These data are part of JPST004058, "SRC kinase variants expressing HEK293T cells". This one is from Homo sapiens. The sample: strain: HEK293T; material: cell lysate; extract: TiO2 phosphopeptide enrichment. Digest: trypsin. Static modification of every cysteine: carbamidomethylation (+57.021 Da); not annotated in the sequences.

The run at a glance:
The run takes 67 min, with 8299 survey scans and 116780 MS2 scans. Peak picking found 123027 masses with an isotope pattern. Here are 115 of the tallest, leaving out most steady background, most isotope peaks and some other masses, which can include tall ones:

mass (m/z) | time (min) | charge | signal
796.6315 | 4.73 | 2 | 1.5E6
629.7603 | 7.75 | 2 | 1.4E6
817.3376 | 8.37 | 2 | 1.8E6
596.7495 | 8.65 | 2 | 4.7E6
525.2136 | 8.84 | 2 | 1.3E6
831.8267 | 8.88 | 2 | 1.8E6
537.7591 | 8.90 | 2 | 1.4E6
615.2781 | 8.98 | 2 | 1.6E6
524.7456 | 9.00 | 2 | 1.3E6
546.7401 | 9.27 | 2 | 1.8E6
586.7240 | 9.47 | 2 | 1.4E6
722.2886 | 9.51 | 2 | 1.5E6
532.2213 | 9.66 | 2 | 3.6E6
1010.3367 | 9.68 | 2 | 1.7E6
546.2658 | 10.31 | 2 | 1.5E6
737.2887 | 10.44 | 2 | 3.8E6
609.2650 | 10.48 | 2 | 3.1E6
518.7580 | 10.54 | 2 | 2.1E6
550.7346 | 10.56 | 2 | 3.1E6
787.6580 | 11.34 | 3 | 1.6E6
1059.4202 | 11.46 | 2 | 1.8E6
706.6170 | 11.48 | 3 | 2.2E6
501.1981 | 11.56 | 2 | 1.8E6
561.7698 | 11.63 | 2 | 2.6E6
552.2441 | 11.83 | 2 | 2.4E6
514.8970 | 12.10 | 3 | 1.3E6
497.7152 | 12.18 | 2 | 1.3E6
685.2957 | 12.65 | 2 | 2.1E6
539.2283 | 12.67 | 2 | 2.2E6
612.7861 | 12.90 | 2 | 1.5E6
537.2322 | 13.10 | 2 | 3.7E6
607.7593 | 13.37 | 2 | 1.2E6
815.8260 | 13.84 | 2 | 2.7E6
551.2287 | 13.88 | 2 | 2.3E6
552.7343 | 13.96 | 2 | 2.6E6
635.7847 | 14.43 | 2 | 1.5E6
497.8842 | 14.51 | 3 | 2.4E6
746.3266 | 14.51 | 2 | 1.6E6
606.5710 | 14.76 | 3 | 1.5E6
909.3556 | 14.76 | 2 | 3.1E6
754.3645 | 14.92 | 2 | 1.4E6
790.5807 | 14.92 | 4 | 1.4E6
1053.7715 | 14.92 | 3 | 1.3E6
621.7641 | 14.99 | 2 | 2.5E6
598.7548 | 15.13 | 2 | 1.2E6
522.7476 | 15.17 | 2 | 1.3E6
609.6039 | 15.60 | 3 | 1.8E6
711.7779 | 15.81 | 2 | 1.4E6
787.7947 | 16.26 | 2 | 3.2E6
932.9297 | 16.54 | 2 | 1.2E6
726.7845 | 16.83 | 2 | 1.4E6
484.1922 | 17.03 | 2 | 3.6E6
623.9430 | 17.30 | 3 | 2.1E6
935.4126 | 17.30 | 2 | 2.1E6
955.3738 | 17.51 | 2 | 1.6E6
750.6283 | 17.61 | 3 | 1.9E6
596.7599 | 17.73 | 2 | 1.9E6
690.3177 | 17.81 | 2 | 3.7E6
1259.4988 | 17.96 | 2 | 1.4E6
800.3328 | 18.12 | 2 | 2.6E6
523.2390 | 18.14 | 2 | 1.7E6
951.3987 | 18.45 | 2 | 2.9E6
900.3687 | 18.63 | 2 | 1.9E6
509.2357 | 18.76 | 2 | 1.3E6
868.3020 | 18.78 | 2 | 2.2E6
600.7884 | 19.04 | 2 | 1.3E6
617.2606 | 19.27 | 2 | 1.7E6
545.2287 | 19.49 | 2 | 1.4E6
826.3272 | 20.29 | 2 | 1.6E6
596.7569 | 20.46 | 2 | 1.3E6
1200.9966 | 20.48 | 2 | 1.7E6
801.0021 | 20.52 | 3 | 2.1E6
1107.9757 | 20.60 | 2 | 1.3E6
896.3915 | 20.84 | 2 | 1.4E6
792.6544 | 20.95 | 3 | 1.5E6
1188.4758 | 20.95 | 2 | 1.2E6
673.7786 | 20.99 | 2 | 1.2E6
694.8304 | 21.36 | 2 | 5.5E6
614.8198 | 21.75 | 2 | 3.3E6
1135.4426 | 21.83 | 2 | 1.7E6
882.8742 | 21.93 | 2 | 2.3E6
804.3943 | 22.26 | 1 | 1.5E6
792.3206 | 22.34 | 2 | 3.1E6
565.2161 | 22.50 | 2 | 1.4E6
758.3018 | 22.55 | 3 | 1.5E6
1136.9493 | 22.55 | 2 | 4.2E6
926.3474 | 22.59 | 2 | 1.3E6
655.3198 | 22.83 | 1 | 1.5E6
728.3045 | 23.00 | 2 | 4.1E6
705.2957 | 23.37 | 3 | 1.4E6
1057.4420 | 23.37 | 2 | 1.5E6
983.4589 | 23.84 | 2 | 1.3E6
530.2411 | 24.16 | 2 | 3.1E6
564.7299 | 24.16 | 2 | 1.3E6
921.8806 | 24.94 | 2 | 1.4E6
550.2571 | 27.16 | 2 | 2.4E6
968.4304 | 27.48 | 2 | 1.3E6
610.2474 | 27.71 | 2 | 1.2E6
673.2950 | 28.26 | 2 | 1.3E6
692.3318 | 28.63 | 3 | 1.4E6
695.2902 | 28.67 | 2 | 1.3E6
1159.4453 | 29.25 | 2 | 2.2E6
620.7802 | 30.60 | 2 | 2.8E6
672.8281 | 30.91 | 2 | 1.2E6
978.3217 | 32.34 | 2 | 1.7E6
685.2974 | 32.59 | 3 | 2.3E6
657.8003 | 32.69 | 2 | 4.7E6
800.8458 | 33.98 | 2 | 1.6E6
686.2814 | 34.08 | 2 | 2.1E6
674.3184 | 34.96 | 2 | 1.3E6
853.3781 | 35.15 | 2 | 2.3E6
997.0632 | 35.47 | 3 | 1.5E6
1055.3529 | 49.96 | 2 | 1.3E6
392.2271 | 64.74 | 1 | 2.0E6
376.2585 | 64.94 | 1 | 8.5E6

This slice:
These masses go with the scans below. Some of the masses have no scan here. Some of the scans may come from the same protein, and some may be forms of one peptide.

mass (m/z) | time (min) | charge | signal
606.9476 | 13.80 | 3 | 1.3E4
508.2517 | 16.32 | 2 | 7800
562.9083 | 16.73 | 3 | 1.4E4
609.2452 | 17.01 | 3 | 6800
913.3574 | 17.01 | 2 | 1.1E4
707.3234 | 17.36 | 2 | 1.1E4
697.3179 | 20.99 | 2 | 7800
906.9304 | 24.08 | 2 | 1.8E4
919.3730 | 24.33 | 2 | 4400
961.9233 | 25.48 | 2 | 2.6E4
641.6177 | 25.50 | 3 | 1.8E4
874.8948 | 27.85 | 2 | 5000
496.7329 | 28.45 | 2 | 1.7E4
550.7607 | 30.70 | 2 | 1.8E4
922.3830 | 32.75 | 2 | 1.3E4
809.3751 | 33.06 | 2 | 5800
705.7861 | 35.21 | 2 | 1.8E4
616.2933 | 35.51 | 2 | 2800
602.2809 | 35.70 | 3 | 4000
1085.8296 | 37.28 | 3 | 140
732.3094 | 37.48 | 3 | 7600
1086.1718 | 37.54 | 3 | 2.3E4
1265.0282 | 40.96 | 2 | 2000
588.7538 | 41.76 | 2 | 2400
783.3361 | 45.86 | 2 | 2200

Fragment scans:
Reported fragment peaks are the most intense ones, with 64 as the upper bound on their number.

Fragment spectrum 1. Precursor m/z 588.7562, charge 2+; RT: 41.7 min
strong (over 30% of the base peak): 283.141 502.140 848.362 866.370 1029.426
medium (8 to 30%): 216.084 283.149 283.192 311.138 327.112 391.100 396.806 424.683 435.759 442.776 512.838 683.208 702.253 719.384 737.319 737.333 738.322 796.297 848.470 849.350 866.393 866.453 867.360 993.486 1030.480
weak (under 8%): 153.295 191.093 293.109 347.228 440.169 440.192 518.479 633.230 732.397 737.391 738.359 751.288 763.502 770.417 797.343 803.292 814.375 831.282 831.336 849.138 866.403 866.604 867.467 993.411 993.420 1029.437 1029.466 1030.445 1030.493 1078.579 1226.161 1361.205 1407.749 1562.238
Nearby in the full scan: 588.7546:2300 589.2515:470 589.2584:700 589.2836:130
Sequences that fit:
#1 FYEFY(ph)LSK: near certain, 98%
Identified fragments:
- 283.141: a2
- 311.138: b2
- 347.228: y3
- 424.683: y6-H2O(2+)
- 633.230: internal EFY(ph)L
- 683.208: internal YEFY(ph)
- 737.333: y5
- 848.362: y6-H2O
- 849.350: y6-NH3
- 866.370: y6
- 1029.437: y7
- 1030.445: y7 13C

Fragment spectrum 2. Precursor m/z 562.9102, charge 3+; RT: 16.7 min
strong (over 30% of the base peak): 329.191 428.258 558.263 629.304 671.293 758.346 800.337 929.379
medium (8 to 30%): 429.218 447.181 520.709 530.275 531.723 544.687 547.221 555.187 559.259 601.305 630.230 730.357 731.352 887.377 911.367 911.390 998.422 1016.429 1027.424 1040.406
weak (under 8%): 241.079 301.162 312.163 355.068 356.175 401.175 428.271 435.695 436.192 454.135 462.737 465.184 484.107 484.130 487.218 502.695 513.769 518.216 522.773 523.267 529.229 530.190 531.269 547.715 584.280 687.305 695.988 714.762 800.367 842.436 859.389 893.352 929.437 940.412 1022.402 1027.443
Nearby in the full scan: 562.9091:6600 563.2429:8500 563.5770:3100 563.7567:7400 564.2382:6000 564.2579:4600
Sequences that fit:
#1 GRGTGEAEEEY(ph)VGPR: near certain, 99%
Identified fragments:
- 312.163: y3-NH3
- 329.191: y3
- 428.258: y4
- 429.218: b5
- 465.184: y7(2+)
- 520.709: y8-H2O(2+)
- 558.263: b6
- 601.305: a7
- 629.304: b7
- 630.230: b11(2+)
- 671.293: y5
- 758.346: b8
- 800.337: y6
- 859.389: a9
- 887.377: b9
- 911.367: y7-H2O
- 929.379: y7
- 998.422: b10-H2O
- 1016.429: b10
- 1040.406: y8-H2O

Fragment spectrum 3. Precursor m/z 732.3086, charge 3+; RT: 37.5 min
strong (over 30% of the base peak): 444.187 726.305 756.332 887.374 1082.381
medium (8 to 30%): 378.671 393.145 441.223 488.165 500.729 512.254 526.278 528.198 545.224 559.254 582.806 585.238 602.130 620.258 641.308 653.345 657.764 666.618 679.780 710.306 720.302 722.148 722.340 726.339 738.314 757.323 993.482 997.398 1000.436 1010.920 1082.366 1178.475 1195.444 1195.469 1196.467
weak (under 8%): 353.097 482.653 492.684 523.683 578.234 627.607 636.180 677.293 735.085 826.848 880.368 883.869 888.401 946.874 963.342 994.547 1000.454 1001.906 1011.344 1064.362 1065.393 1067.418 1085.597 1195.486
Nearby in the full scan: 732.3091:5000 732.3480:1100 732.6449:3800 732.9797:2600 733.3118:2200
Sequences that fit:
#1 EADLDHY(ph)SAIIMDEAHER: near certain, 98%
Identified fragments:
- 378.671: y6(2+)
- 441.223: y3
- 444.187: y7(2+)
- 500.729: y8(2+)
- 512.254: y4
- 641.308: y5
- 720.302: b12(2+)
- 726.305: p-H2O(3+)
- 738.314: y6-H2O
- 756.332: y6
- 883.869: y14(2+)
- 887.374: y7
- 1000.454: y8
- 1001.906: b17-H2O(2+)
- 1010.920: b17(2+)
- 1011.344: b8
- 1064.362: b9-H2O
- 1082.381: b9
- 1195.469: b10

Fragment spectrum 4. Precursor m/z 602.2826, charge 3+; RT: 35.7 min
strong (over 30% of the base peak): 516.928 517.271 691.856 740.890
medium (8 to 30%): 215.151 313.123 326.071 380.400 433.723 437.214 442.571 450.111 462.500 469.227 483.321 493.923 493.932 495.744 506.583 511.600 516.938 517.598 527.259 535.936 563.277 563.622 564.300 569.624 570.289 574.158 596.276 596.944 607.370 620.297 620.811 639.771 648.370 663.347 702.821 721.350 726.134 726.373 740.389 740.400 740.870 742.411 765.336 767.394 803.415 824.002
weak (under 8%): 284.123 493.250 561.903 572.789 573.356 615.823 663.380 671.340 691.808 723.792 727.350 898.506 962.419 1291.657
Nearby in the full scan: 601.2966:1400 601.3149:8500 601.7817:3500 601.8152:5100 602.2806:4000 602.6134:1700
Sequences that fit:
#1 TGS(ph)PGPELLFHEGQQK: likely, 75%
#2 T(ph)GSPGPELLFHEGQQK: long shot, 15%
Identified fragments (first sequence):
- 326.071: b3
- 437.214: y7(2+)
- 493.923: y13(3+)
- 569.624: p-H3PO4(3+)
- 596.276: p-H2O(3+)
- 663.347: y11(2+)
- 691.856: y12(2+)
- 721.350: b8-H3PO4
- 740.389: y13(2+)
- 803.415: y15-H3PO4(2+)

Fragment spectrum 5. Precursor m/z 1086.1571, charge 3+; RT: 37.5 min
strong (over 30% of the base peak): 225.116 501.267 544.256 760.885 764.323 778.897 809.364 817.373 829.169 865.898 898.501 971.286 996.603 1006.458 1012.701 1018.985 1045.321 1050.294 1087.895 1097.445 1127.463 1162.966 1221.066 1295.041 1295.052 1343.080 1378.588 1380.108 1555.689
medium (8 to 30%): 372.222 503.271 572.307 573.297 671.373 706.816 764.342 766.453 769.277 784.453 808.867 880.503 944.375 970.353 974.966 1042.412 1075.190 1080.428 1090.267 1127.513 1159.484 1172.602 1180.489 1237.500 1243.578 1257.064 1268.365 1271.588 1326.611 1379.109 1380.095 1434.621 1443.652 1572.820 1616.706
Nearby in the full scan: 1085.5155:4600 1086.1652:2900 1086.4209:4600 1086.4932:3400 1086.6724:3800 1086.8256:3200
Sequences that fit:
#1 TAQQN(deam)GDTPEAQGLDIT(ph)TYGESNLVAEPQK: long shot, 35%
#2 TAQQNGDTPEAQGLDITTY(ph)GESNLVAEPQK as its M+1 isotope: long shot, 10%
#3 TAQQNGDTPEAQ(deam)GLDIT(ph)TYGESNLVAEPQK: long shot, 10%
Identified fragments (first sequence):
- 372.222: y3
- 501.267: y4
- 572.307: y5
- 671.373: y6
- 766.453: y7-H2O
- 784.453: y7
- 808.867: y14(2+)
- 809.364: y14(2+) 13C
- 880.503: y8-H2O
- 898.501: y8
- 1097.445: b11-NH3
- 1616.706: y14

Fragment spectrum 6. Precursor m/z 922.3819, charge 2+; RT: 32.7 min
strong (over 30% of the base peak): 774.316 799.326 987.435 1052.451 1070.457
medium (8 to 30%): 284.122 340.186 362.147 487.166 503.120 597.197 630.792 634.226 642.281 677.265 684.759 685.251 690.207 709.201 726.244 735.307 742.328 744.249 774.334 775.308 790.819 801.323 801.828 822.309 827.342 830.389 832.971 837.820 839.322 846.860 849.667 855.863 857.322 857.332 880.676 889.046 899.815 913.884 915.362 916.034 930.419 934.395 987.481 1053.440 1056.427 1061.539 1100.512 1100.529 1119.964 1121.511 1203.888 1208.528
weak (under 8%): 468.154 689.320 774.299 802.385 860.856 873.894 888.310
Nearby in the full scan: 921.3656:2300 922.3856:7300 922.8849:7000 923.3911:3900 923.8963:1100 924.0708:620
Sequences that fit:
#1 EIY(ph)EELGRPGEEDLD: near certain, 99%
Identified fragments:
- 468.154: b3-H2O
- 597.197: b4-H2O
- 677.265: y6
- 726.244: b5-H2O
- 744.249: b5
- 774.316: y7
- 790.819: b13-NH3(2+)
- 799.326: b13(2+)
- 801.323: y13(2+)
- 801.828: y13(2+) 13C
- 839.322: b6-H2O
- 846.860: b14-H2O(2+)
- 855.863: b14(2+)
- 857.332: b6
- 930.419: y8
- 987.435: y9
- 1052.451: b8-H2O
- 1053.440: b8-NH3
- 1070.457: b8
- 1100.529: y10

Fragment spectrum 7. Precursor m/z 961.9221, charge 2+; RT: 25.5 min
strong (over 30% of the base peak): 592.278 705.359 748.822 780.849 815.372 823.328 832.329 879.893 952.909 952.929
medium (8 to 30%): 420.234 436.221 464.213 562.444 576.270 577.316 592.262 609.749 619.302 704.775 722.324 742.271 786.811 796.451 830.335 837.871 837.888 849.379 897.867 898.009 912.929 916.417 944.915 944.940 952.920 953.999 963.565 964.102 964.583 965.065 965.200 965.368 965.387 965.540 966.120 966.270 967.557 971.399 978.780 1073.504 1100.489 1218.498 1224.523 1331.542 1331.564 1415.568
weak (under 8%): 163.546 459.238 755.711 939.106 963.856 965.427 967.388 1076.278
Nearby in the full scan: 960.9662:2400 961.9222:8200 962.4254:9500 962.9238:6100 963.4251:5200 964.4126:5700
Sequences that fit:
#1 FTNTQITEHY(ph)STCIK: very likely, 95%
Identified fragments:
- 420.234: y3
- 436.221: a4
- 464.213: b4
- 592.278: b5
- 609.749: y9(2+)
- 705.359: b6
- 780.849: y12(2+)
- 823.328: b13-H2O(2+)
- 832.329: b13(2+)
- 837.871: y13(2+)
- 879.893: y14-NH3(2+)
- 912.929: p-H3PO4(2+)
- 952.920: p-H2O(2+)
- 1218.498: y9
- 1331.564: y10

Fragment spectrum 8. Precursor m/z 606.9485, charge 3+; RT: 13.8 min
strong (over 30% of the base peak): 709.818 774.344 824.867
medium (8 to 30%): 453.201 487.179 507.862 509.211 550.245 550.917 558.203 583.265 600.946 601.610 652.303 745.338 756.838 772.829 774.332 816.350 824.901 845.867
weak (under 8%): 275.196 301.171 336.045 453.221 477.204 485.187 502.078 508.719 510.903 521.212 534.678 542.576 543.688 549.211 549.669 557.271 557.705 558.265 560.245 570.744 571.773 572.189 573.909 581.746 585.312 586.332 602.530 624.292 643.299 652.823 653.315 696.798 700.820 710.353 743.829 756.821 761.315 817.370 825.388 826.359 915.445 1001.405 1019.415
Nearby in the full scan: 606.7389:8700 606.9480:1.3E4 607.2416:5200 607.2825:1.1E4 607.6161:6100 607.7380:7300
Sequences that fit:
#1 AVTEDGKVDY(ph)RTEQK: near certain, 99%
Identified fragments:
- 550.245: y13(3+)
- 570.744: b10-H2O(2+)
- 583.265: y14(3+)
- 600.946: p-H2O(3+)
- 643.299: y10-H2O(2+)
- 652.303: y10(2+)
- 700.820: y11-H2O(2+)
- 709.818: y11(2+)
- 772.829: b13(2+)
- 774.344: y12(2+)
- 816.350: y13-NH3(2+)
- 824.867: y13(2+)
- 915.445: b9
- 1001.405: y7-H2O
- 1019.415: y7

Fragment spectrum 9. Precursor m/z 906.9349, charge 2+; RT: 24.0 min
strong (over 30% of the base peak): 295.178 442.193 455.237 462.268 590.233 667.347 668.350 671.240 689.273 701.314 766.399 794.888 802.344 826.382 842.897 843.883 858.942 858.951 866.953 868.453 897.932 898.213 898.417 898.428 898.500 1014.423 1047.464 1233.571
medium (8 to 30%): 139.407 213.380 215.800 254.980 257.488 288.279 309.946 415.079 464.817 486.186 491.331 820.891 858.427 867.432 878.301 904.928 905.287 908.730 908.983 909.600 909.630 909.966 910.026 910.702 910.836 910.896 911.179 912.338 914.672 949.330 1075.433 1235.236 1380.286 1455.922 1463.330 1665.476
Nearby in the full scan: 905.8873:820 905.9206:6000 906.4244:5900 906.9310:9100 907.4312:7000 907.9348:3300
Sequences that fit:
#1 KPSPQEVSELQATY(ph)R: very likely, 85%
Identified fragments:
- 295.178: b3-H2O
- 590.233: y4
- 667.347: b6
- 766.399: b7
- 842.897: y14(2+)
- 897.932: p-H2O(2+)
- 898.417: p-NH3(2+)
- 898.428: p-H2O(2+) 13C
- 1047.464: y8

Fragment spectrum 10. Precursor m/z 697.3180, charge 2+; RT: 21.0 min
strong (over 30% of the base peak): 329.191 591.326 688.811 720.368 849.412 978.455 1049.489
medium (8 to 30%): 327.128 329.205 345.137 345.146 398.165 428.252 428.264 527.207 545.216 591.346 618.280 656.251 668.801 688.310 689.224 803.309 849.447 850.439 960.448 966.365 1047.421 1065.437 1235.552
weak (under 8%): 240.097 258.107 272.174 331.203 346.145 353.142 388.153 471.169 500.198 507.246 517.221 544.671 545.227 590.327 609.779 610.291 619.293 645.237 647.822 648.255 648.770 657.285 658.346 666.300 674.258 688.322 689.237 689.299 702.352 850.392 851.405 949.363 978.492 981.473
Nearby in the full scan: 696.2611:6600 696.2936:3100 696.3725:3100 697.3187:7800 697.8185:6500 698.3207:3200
Sequences that fit:
#1 GTGEAEEEYVGPR: near certain, 99%
Identified fragments:
- 240.097: internal GEA-H2O
- 258.107: internal GEA
- 272.174: y2
- 327.128: b4-H2O
- 329.191: y3
- 345.137: b4
- 398.165: b5-H2O
- 428.264: y4
- 527.207: b6-H2O
- 545.216: b6
- 591.326: y5
- 609.779: y11-NH3(2+)
- 618.280: y11(2+)
- 656.251: b7-H2O
- 668.801: y12(2+)
- 674.258: b7
- 688.310: p-H2O(2+)
- 688.811: p-NH3(2+)
- 702.352: y6-H2O
- 720.368: y6
- 803.309: b8
- 849.412: y7
- 960.448: y8-H2O
- 966.365: b9
- 978.455: y8
- 1047.421: b10-H2O
- 1049.489: y9
- 1065.437: b10
- 1235.552: y11

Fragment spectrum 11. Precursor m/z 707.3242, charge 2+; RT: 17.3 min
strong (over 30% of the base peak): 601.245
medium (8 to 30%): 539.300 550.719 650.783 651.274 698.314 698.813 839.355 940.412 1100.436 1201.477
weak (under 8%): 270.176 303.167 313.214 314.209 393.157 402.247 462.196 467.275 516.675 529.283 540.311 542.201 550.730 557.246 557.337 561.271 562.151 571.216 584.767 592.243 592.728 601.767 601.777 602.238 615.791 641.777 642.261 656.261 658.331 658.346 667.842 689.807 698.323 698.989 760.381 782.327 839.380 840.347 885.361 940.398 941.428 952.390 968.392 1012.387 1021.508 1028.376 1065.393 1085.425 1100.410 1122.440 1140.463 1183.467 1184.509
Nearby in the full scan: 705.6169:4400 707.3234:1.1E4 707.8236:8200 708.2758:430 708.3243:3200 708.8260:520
Sequences that fit:
#1 LVTCTGY(ph)HQVR: near certain, 99%
Identified fragments:
- 314.209: b3
- 402.247: y3
- 462.196: y7-NH3(2+)
- 539.300: y4
- 542.201: y8-NH3(2+)
- 550.719: y8(2+)
- 592.243: y9-H2O(2+)
- 592.728: y9-NH3(2+)
- 601.245: y9(2+)
- 641.777: y10-H2O(2+)
- 642.261: y10-NH3(2+)
- 650.783: y10(2+)
- 658.331: p-H3PO4(2+)
- 698.314: p-H2O(2+)
- 698.813: p-NH3(2+)
- 782.327: y5
- 839.355: y6
- 940.398: y7
- 1012.387: b8
- 1100.436: y8
- 1122.440: b9-H2O
- 1140.463: b9
- 1183.467: y9-H2O
- 1201.477: y9

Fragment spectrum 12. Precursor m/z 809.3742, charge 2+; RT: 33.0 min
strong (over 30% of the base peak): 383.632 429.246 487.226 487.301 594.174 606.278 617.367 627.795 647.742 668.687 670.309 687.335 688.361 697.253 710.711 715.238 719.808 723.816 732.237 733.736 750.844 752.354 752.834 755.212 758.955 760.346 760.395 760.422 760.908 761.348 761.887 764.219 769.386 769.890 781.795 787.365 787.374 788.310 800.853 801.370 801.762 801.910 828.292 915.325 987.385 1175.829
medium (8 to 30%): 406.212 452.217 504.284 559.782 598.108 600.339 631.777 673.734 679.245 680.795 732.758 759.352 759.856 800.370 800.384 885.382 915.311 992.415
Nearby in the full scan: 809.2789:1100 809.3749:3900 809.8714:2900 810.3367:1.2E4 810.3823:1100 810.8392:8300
Sequences that fit:
#1 TRNDVFY(ph)LQPER: very likely, 90%
Identified fragments:
- 487.226: b4
- 680.795: y10(2+)
- 760.395: p-H3PO4(2+)
- 800.370: p-H2O(2+)
- 800.853: p-NH3(2+)
- 885.382: y6

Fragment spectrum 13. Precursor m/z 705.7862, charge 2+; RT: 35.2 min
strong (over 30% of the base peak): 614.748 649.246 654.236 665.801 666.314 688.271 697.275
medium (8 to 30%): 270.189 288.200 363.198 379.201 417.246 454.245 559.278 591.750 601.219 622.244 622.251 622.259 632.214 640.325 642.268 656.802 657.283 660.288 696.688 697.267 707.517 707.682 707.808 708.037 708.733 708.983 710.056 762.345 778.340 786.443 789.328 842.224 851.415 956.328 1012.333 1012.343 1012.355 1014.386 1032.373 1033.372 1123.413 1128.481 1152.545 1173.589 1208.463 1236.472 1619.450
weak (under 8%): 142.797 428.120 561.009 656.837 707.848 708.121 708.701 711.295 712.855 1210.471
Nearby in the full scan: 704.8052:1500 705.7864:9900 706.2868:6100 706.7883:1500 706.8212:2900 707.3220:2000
Sequences that fit:
#1 IREY(ph)FY(ph)GFR: near certain, 99%
Identified fragments:
- 270.189: b2
- 622.244: y4
- 642.268: b4
- 649.246: y8(2+)
- 656.802: p-H3PO4(2+)
- 697.275: p-NH3(2+)
- 789.328: b5
- 1012.333: y6
- 1032.373: b6
- 1033.372: b6 13C
- 1208.463: a8
- 1236.472: b8

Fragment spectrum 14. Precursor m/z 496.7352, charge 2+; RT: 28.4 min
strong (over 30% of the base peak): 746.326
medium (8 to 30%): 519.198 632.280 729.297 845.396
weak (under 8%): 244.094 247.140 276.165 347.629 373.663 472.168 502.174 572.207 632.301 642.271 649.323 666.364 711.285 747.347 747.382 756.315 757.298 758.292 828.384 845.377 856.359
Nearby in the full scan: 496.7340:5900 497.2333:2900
Sequences that fit:
#1 FVNLY(ph)TR: near certain, 99%
Identified fragments:
- 247.140: b2
- 276.165: y2
- 373.663: y5(2+)
- 502.174: y3-NH3
- 519.198: y3
- 632.280: y4
- 729.297: y5-NH3
- 746.326: y5
- 845.396: y6

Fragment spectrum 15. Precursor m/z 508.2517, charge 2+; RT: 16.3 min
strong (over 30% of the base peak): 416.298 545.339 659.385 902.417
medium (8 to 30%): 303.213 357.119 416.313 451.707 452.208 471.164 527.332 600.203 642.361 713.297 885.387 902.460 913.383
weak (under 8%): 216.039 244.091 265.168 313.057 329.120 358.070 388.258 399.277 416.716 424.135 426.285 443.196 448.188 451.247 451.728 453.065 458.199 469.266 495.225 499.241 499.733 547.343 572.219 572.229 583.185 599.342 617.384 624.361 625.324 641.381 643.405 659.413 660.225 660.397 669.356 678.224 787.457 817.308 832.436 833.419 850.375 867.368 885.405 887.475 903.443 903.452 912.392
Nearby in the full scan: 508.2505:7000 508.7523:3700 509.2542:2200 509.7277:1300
Sequences that fit:
#1 LY(ph)NELKR: near certain, 99%
Identified fragments:
- 216.039: Y(ph) immonium
- 244.091: internal NE
- 303.213: y2
- 329.120: a2
- 357.119: b2
- 399.277: y3-NH3
- 416.298: y3
- 443.196: y6-NH3(2+)
- 451.707: y6(2+)
- 471.164: b3
- 499.241: p-H2O(2+)
- 499.733: p-NH3(2+)
- 527.332: y4-H2O
- 545.339: y4
- 583.185: b4-NH3
- 600.203: b4
- 641.381: y5-H2O
- 642.361: y5-NH3
- 659.385: y5
- 713.297: b5
- 885.387: y6-NH3
- 902.417: y6

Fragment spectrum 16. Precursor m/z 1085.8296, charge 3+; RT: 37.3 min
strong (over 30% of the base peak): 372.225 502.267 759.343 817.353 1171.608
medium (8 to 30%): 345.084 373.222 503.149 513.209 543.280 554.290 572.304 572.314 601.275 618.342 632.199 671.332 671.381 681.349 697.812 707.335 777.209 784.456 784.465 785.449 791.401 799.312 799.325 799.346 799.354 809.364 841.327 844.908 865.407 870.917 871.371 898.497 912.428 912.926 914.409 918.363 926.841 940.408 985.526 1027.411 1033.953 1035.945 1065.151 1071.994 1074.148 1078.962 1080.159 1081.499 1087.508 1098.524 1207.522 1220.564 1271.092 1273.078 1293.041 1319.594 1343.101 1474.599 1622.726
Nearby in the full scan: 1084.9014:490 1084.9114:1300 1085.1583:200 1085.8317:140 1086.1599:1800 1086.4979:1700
Sequences that fit:
#1 TAQQNGDTPEAQGLDITTY(ph)GESNLVAEPQK: toss-up, 45%
#2 TAQQNGDTPEAQGLDIT(ph)TYGESNLVAEPQK: long shot, 35%
#3 TAQQNGDTPEAQGLDITT(ph)YGESNLVAEPQK: long shot, 10%
Identified fragments (first sequence):
- 372.225: y3
- 554.290: y5-H2O
- 572.304: y5
- 671.381: y6
- 784.456: y7
- 799.325: b8-NH3
- 865.407: y15(2+)
- 898.497: y8
- 914.409: y16-NH3(2+)
- 985.526: y9
- 1071.994: y19(2+)
- 1080.159: p-NH3(3+)
- 1098.524: y20-H2O(2+)
- 1171.608: y11
- 1220.564: y22(2+)
- 1271.092: y23(2+)
- 1319.594: y24-H2O(2+)
- 1622.726: b16-NH3

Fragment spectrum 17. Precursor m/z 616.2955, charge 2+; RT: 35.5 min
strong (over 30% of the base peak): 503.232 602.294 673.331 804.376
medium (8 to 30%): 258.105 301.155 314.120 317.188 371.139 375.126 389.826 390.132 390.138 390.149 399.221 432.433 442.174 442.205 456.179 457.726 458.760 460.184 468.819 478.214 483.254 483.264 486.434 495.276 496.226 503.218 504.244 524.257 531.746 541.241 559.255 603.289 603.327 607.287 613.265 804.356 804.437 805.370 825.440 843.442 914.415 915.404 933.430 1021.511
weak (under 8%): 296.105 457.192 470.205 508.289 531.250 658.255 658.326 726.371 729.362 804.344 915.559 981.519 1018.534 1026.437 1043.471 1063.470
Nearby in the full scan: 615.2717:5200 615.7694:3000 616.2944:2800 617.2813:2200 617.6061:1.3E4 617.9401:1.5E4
Sequences that fit:
#1 GLEQMAVIY(ph)K: near certain, 99%
Identified fragments:
- 390.138: y2
- 460.184: internal EQMA
- 503.232: y3
- 531.250: y8(2+)
- 541.241: b5-H2O
- 559.255: b5
- 602.294: y4
- 607.287: p-H2O(2+)
- 613.265: b6-NH3
- 673.331: y5
- 729.362: b7
- 804.376: y6
- 915.404: y7-NH3
- 1043.471: y8-H2O

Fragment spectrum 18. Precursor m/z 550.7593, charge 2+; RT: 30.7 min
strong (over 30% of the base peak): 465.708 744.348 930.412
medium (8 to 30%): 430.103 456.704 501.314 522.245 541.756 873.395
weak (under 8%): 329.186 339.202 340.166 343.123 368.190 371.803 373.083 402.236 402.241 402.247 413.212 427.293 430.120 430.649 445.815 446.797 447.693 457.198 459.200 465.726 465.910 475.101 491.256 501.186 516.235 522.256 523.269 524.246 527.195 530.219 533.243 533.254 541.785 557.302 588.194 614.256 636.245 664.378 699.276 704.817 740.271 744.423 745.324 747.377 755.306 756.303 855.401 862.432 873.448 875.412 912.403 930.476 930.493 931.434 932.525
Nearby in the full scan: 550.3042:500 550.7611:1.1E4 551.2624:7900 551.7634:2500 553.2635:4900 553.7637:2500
Sequences that fit:
#1 GIGEY(ph)VNIR: near certain, 99%
Identified fragments:
- 373.083: internal EY(ph)
- 402.247: y3
- 430.103: internal GEY(ph)
- 456.704: y7-H2O(2+)
- 457.198: y7-NH3(2+)
- 465.708: y7(2+)
- 501.314: y4
- 522.245: y8(2+)
- 541.756: p-H2O(2+)
- 699.276: b6
- 744.348: y5
- 873.395: y6
- 912.403: y7-H2O
- 930.412: y7

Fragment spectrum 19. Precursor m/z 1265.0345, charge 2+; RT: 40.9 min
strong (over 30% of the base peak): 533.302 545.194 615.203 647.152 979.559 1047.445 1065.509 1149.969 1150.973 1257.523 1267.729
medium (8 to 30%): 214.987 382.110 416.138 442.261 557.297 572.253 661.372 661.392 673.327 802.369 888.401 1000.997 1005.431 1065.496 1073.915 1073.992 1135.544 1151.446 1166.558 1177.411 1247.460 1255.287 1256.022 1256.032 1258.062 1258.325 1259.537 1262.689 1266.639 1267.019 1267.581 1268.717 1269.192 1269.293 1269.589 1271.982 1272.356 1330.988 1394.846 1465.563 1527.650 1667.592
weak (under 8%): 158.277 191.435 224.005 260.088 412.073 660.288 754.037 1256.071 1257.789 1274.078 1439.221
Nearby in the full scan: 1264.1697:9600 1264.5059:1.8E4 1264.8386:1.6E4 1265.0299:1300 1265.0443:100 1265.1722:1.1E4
Sequences that fit:
#1 TQVIDDESDY(ph)FASDSNQWLSK as its M+1 isotope: long shot, 35%
Identified fragments:
- 442.261: b4
- 533.302: y4
- 557.297: b5
- 661.372: y5
- 888.401: b8
- 1135.544: y10
- 1149.969: y19(2+)
- 1256.022: p-NH3(2+)

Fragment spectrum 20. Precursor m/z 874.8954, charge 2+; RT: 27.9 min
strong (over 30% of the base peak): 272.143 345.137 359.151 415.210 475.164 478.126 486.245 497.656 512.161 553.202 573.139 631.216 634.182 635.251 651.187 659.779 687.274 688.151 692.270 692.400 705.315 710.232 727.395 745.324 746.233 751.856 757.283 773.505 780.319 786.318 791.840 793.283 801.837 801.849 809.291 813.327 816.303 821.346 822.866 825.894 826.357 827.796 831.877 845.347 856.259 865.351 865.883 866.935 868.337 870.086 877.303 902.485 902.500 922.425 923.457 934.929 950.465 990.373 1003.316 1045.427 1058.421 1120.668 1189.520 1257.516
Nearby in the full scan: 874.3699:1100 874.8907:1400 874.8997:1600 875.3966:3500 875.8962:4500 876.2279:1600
Sequences that fit:
#1 GKY(ph)SDDTPLPTPSYK: likely, 65%
#2 GKYS(ph)DDTPLPTPSYK: long shot, 25%
Identified fragments (first sequence):
- 631.216: b5
- 746.233: b6
- 801.837: b14(2+)
- 825.894: p-H3PO4(2+)
- 865.883: p-H2O(2+)
- 902.500: y8

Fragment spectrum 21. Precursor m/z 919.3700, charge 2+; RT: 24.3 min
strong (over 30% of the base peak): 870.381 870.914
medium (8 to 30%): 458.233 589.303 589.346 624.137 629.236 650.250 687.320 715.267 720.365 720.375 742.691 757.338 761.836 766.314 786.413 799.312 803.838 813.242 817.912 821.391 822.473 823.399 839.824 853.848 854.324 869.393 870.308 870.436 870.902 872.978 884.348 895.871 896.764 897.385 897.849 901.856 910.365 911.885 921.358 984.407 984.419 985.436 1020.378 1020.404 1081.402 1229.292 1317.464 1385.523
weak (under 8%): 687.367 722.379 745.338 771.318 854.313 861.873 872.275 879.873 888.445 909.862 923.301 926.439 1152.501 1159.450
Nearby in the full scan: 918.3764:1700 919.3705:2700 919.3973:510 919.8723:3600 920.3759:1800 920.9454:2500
Sequences that fit:
#1 RSQWES(ph)PS(ph)PTPSYR: toss-up, 55%
Identified fragments:
- 687.320: b5
- 720.365: y6
- 854.324: b6
- 870.381: p-H3PO4(2+)
- 910.365: p-H2O(2+)
- 984.419: y8
- 1020.404: b8-H3PO4

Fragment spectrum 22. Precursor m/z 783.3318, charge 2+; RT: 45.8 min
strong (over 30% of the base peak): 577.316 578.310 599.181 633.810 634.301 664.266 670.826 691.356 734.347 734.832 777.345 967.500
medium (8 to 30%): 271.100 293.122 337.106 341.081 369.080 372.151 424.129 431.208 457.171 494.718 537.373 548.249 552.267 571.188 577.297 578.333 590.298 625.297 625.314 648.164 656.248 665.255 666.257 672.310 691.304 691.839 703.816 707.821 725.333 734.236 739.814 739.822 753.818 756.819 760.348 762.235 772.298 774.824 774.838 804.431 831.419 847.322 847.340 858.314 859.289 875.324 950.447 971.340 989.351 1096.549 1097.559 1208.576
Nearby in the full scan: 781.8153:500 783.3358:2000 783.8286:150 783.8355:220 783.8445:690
Sequences that fit:
#1 SNS(ph)TEYLNPWFK: likely, 70%
#2 SNST(ph)EYLNPWFK: long shot, 15%
Identified fragments (first sequence):
- 271.100: b3-H3PO4
- 341.081: a3
- 369.080: b3
- 372.151: b4-H3PO4
- 431.208: internal PWF
- 577.316: y4
- 590.298: y9-H2O(2+)
- 599.181: b5
- 633.810: y10-H3PO4(2+)
- 664.266: b6-H3PO4
- 691.356: y5
- 734.236: a6
- 734.347: p-H3PO4(2+)
- 739.822: y11(2+)
- 762.235: b6
- 774.824: p-NH3(2+)
- 777.345: b7-H3PO4
- 804.431: y6
- 847.322: a7
- 875.324: b7
- 967.500: y7
- 971.340: b8-H2O
- 989.351: b8
- 1096.549: y8
- 1097.559: y8 13C

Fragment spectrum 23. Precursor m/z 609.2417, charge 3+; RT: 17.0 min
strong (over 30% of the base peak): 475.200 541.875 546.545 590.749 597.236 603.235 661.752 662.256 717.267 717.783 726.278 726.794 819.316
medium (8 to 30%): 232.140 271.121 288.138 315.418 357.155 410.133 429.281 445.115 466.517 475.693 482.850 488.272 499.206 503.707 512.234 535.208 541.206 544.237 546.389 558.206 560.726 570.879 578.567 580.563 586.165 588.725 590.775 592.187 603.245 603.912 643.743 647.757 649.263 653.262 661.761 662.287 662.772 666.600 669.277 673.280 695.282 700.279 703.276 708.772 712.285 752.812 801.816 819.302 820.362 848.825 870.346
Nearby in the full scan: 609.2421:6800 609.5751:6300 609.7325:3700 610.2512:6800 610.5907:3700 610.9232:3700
Sequences that fit:
#1 STWEEEDSGY(ph)GSSRR: very likely, 85%
Identified fragments:
- 357.155: b3-H2O
- 445.115: internal SGY(ph)G
- 475.200: y8(2+)
- 546.545: y13(3+)
- 588.725: y10-NH3(2+)
- 597.236: y10(2+)
- 603.235: p-H2O(3+)
- 661.752: y11(2+)
- 662.256: y11(2+) 13C
- 717.267: y12-H2O(2+)
- 726.278: y12(2+)
- 819.316: y13(2+)

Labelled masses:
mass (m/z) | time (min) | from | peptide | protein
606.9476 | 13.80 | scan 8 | AVTEDGKVDY(ph)RTEQK | DHX38
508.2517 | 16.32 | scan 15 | LY(ph)NELKR | CLP1
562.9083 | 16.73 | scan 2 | GRGTGEAEEEY(ph)VGPR | BYSL
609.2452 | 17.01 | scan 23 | STWEEEDSGY(ph)GSSRR | DHX38
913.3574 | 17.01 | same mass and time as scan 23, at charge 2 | STWEEEDSGY(ph)GSSRR | DHX38
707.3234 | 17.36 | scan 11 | LVTCTGY(ph)HQVR | WDR74
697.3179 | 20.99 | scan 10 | GTGEAEEEYVGPR | BYSL
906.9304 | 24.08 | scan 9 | KPSPQEVSELQATY(ph)R | TRIP4
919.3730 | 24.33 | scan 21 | RSQWES(ph)PS(ph)PTPSYR (uncertain) | DHX38, if the peptide is right
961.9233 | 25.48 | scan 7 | FTNTQITEHY(ph)STCIK | NCAPH
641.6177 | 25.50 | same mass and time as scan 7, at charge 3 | FTNTQITEHY(ph)STCIK | NCAPH
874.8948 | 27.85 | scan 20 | GKY(ph)SDDTPLPTPSYK (site uncertain) | DHX38
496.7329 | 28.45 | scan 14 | FVNLY(ph)TR | TRIP4
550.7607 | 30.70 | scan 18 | GIGEY(ph)VNIR | DHX38
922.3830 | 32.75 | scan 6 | EIY(ph)EELGRPGEEDLD | ZMYM3
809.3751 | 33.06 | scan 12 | TRNDVFY(ph)LQPER | ZMYM3
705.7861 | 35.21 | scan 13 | IREY(ph)FY(ph)GFR | CLP1
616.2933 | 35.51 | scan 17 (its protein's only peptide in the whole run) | GLEQMAVIY(ph)K | ZNF70 (rests on one peptide)
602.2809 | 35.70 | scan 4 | TGS(ph)PGPELLFHEGQQK (site uncertain) | ZMYM3
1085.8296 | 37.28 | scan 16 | TAQQNGDTPEAQGLDITTY(ph)GESNLVAEPQK (site uncertain) | NCAPH
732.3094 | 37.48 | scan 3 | EADLDHY(ph)SAIIMDEAHER | DHX38
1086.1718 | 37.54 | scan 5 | TAQQN(deam)GDTPEAQGLDIT(ph)TYGESNLVAEPQK (only a guess) | NCAPH, if the peptide is right
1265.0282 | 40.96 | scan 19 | TQVIDDESDY(ph)FASDSNQWLSK as its M+1 isotope (only a guess) | TRIP4, if the peptide is right
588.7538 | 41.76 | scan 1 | FYEFY(ph)LSK | ZMYM3
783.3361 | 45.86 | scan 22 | SNS(ph)TEYLNPWFK (site uncertain) | ADAM22

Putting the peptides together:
- Scans 1, 4, 6 and 12: 4 peptides of Zinc finger MYM-type protein 3 (ZMYM3, Q14202). These scans cover residues 462-477, 1299-1306, 1313-1324 and 1356-1370 of its 1370 residues.
- Scans 2 and 10: 2 peptides of Bystin (BYSL, Q13895). These scans cover residues 39-53 of its 437 residues.
- Scans 3, 8, 18, 20 and 23: 5 peptides of Pre-mRNA-splicing factor ATP-dependent RNA helicase PRP16 (DHX38, Q92620). These scans cover residues 213-227, 259-273, 490-504, 640-657 and 1086-1094 of its 1227 residues. Scan 21 may belong here too.
- Scans 7 and 16: 2 peptides of Condensin complex subunit 2 (NCAPH, Q15003). These scans cover residues 102-116 and 598-627 of its 741 residues. Scan 5 may belong here too.
- Scans 9 and 14: 2 peptides of Activating signal cointegrator 1 (TRIP4, Q15650). These scans cover residues 149-155 and 475-489 of its 581 residues. Scan 19 may belong here too.
- Scans 13 and 15: 2 peptides of Polyribonucleotide 5'-hydroxyl-kinase Clp1 (CLP1, Q92989). These scans cover residues 262-268 and 301-309 of its 425 residues.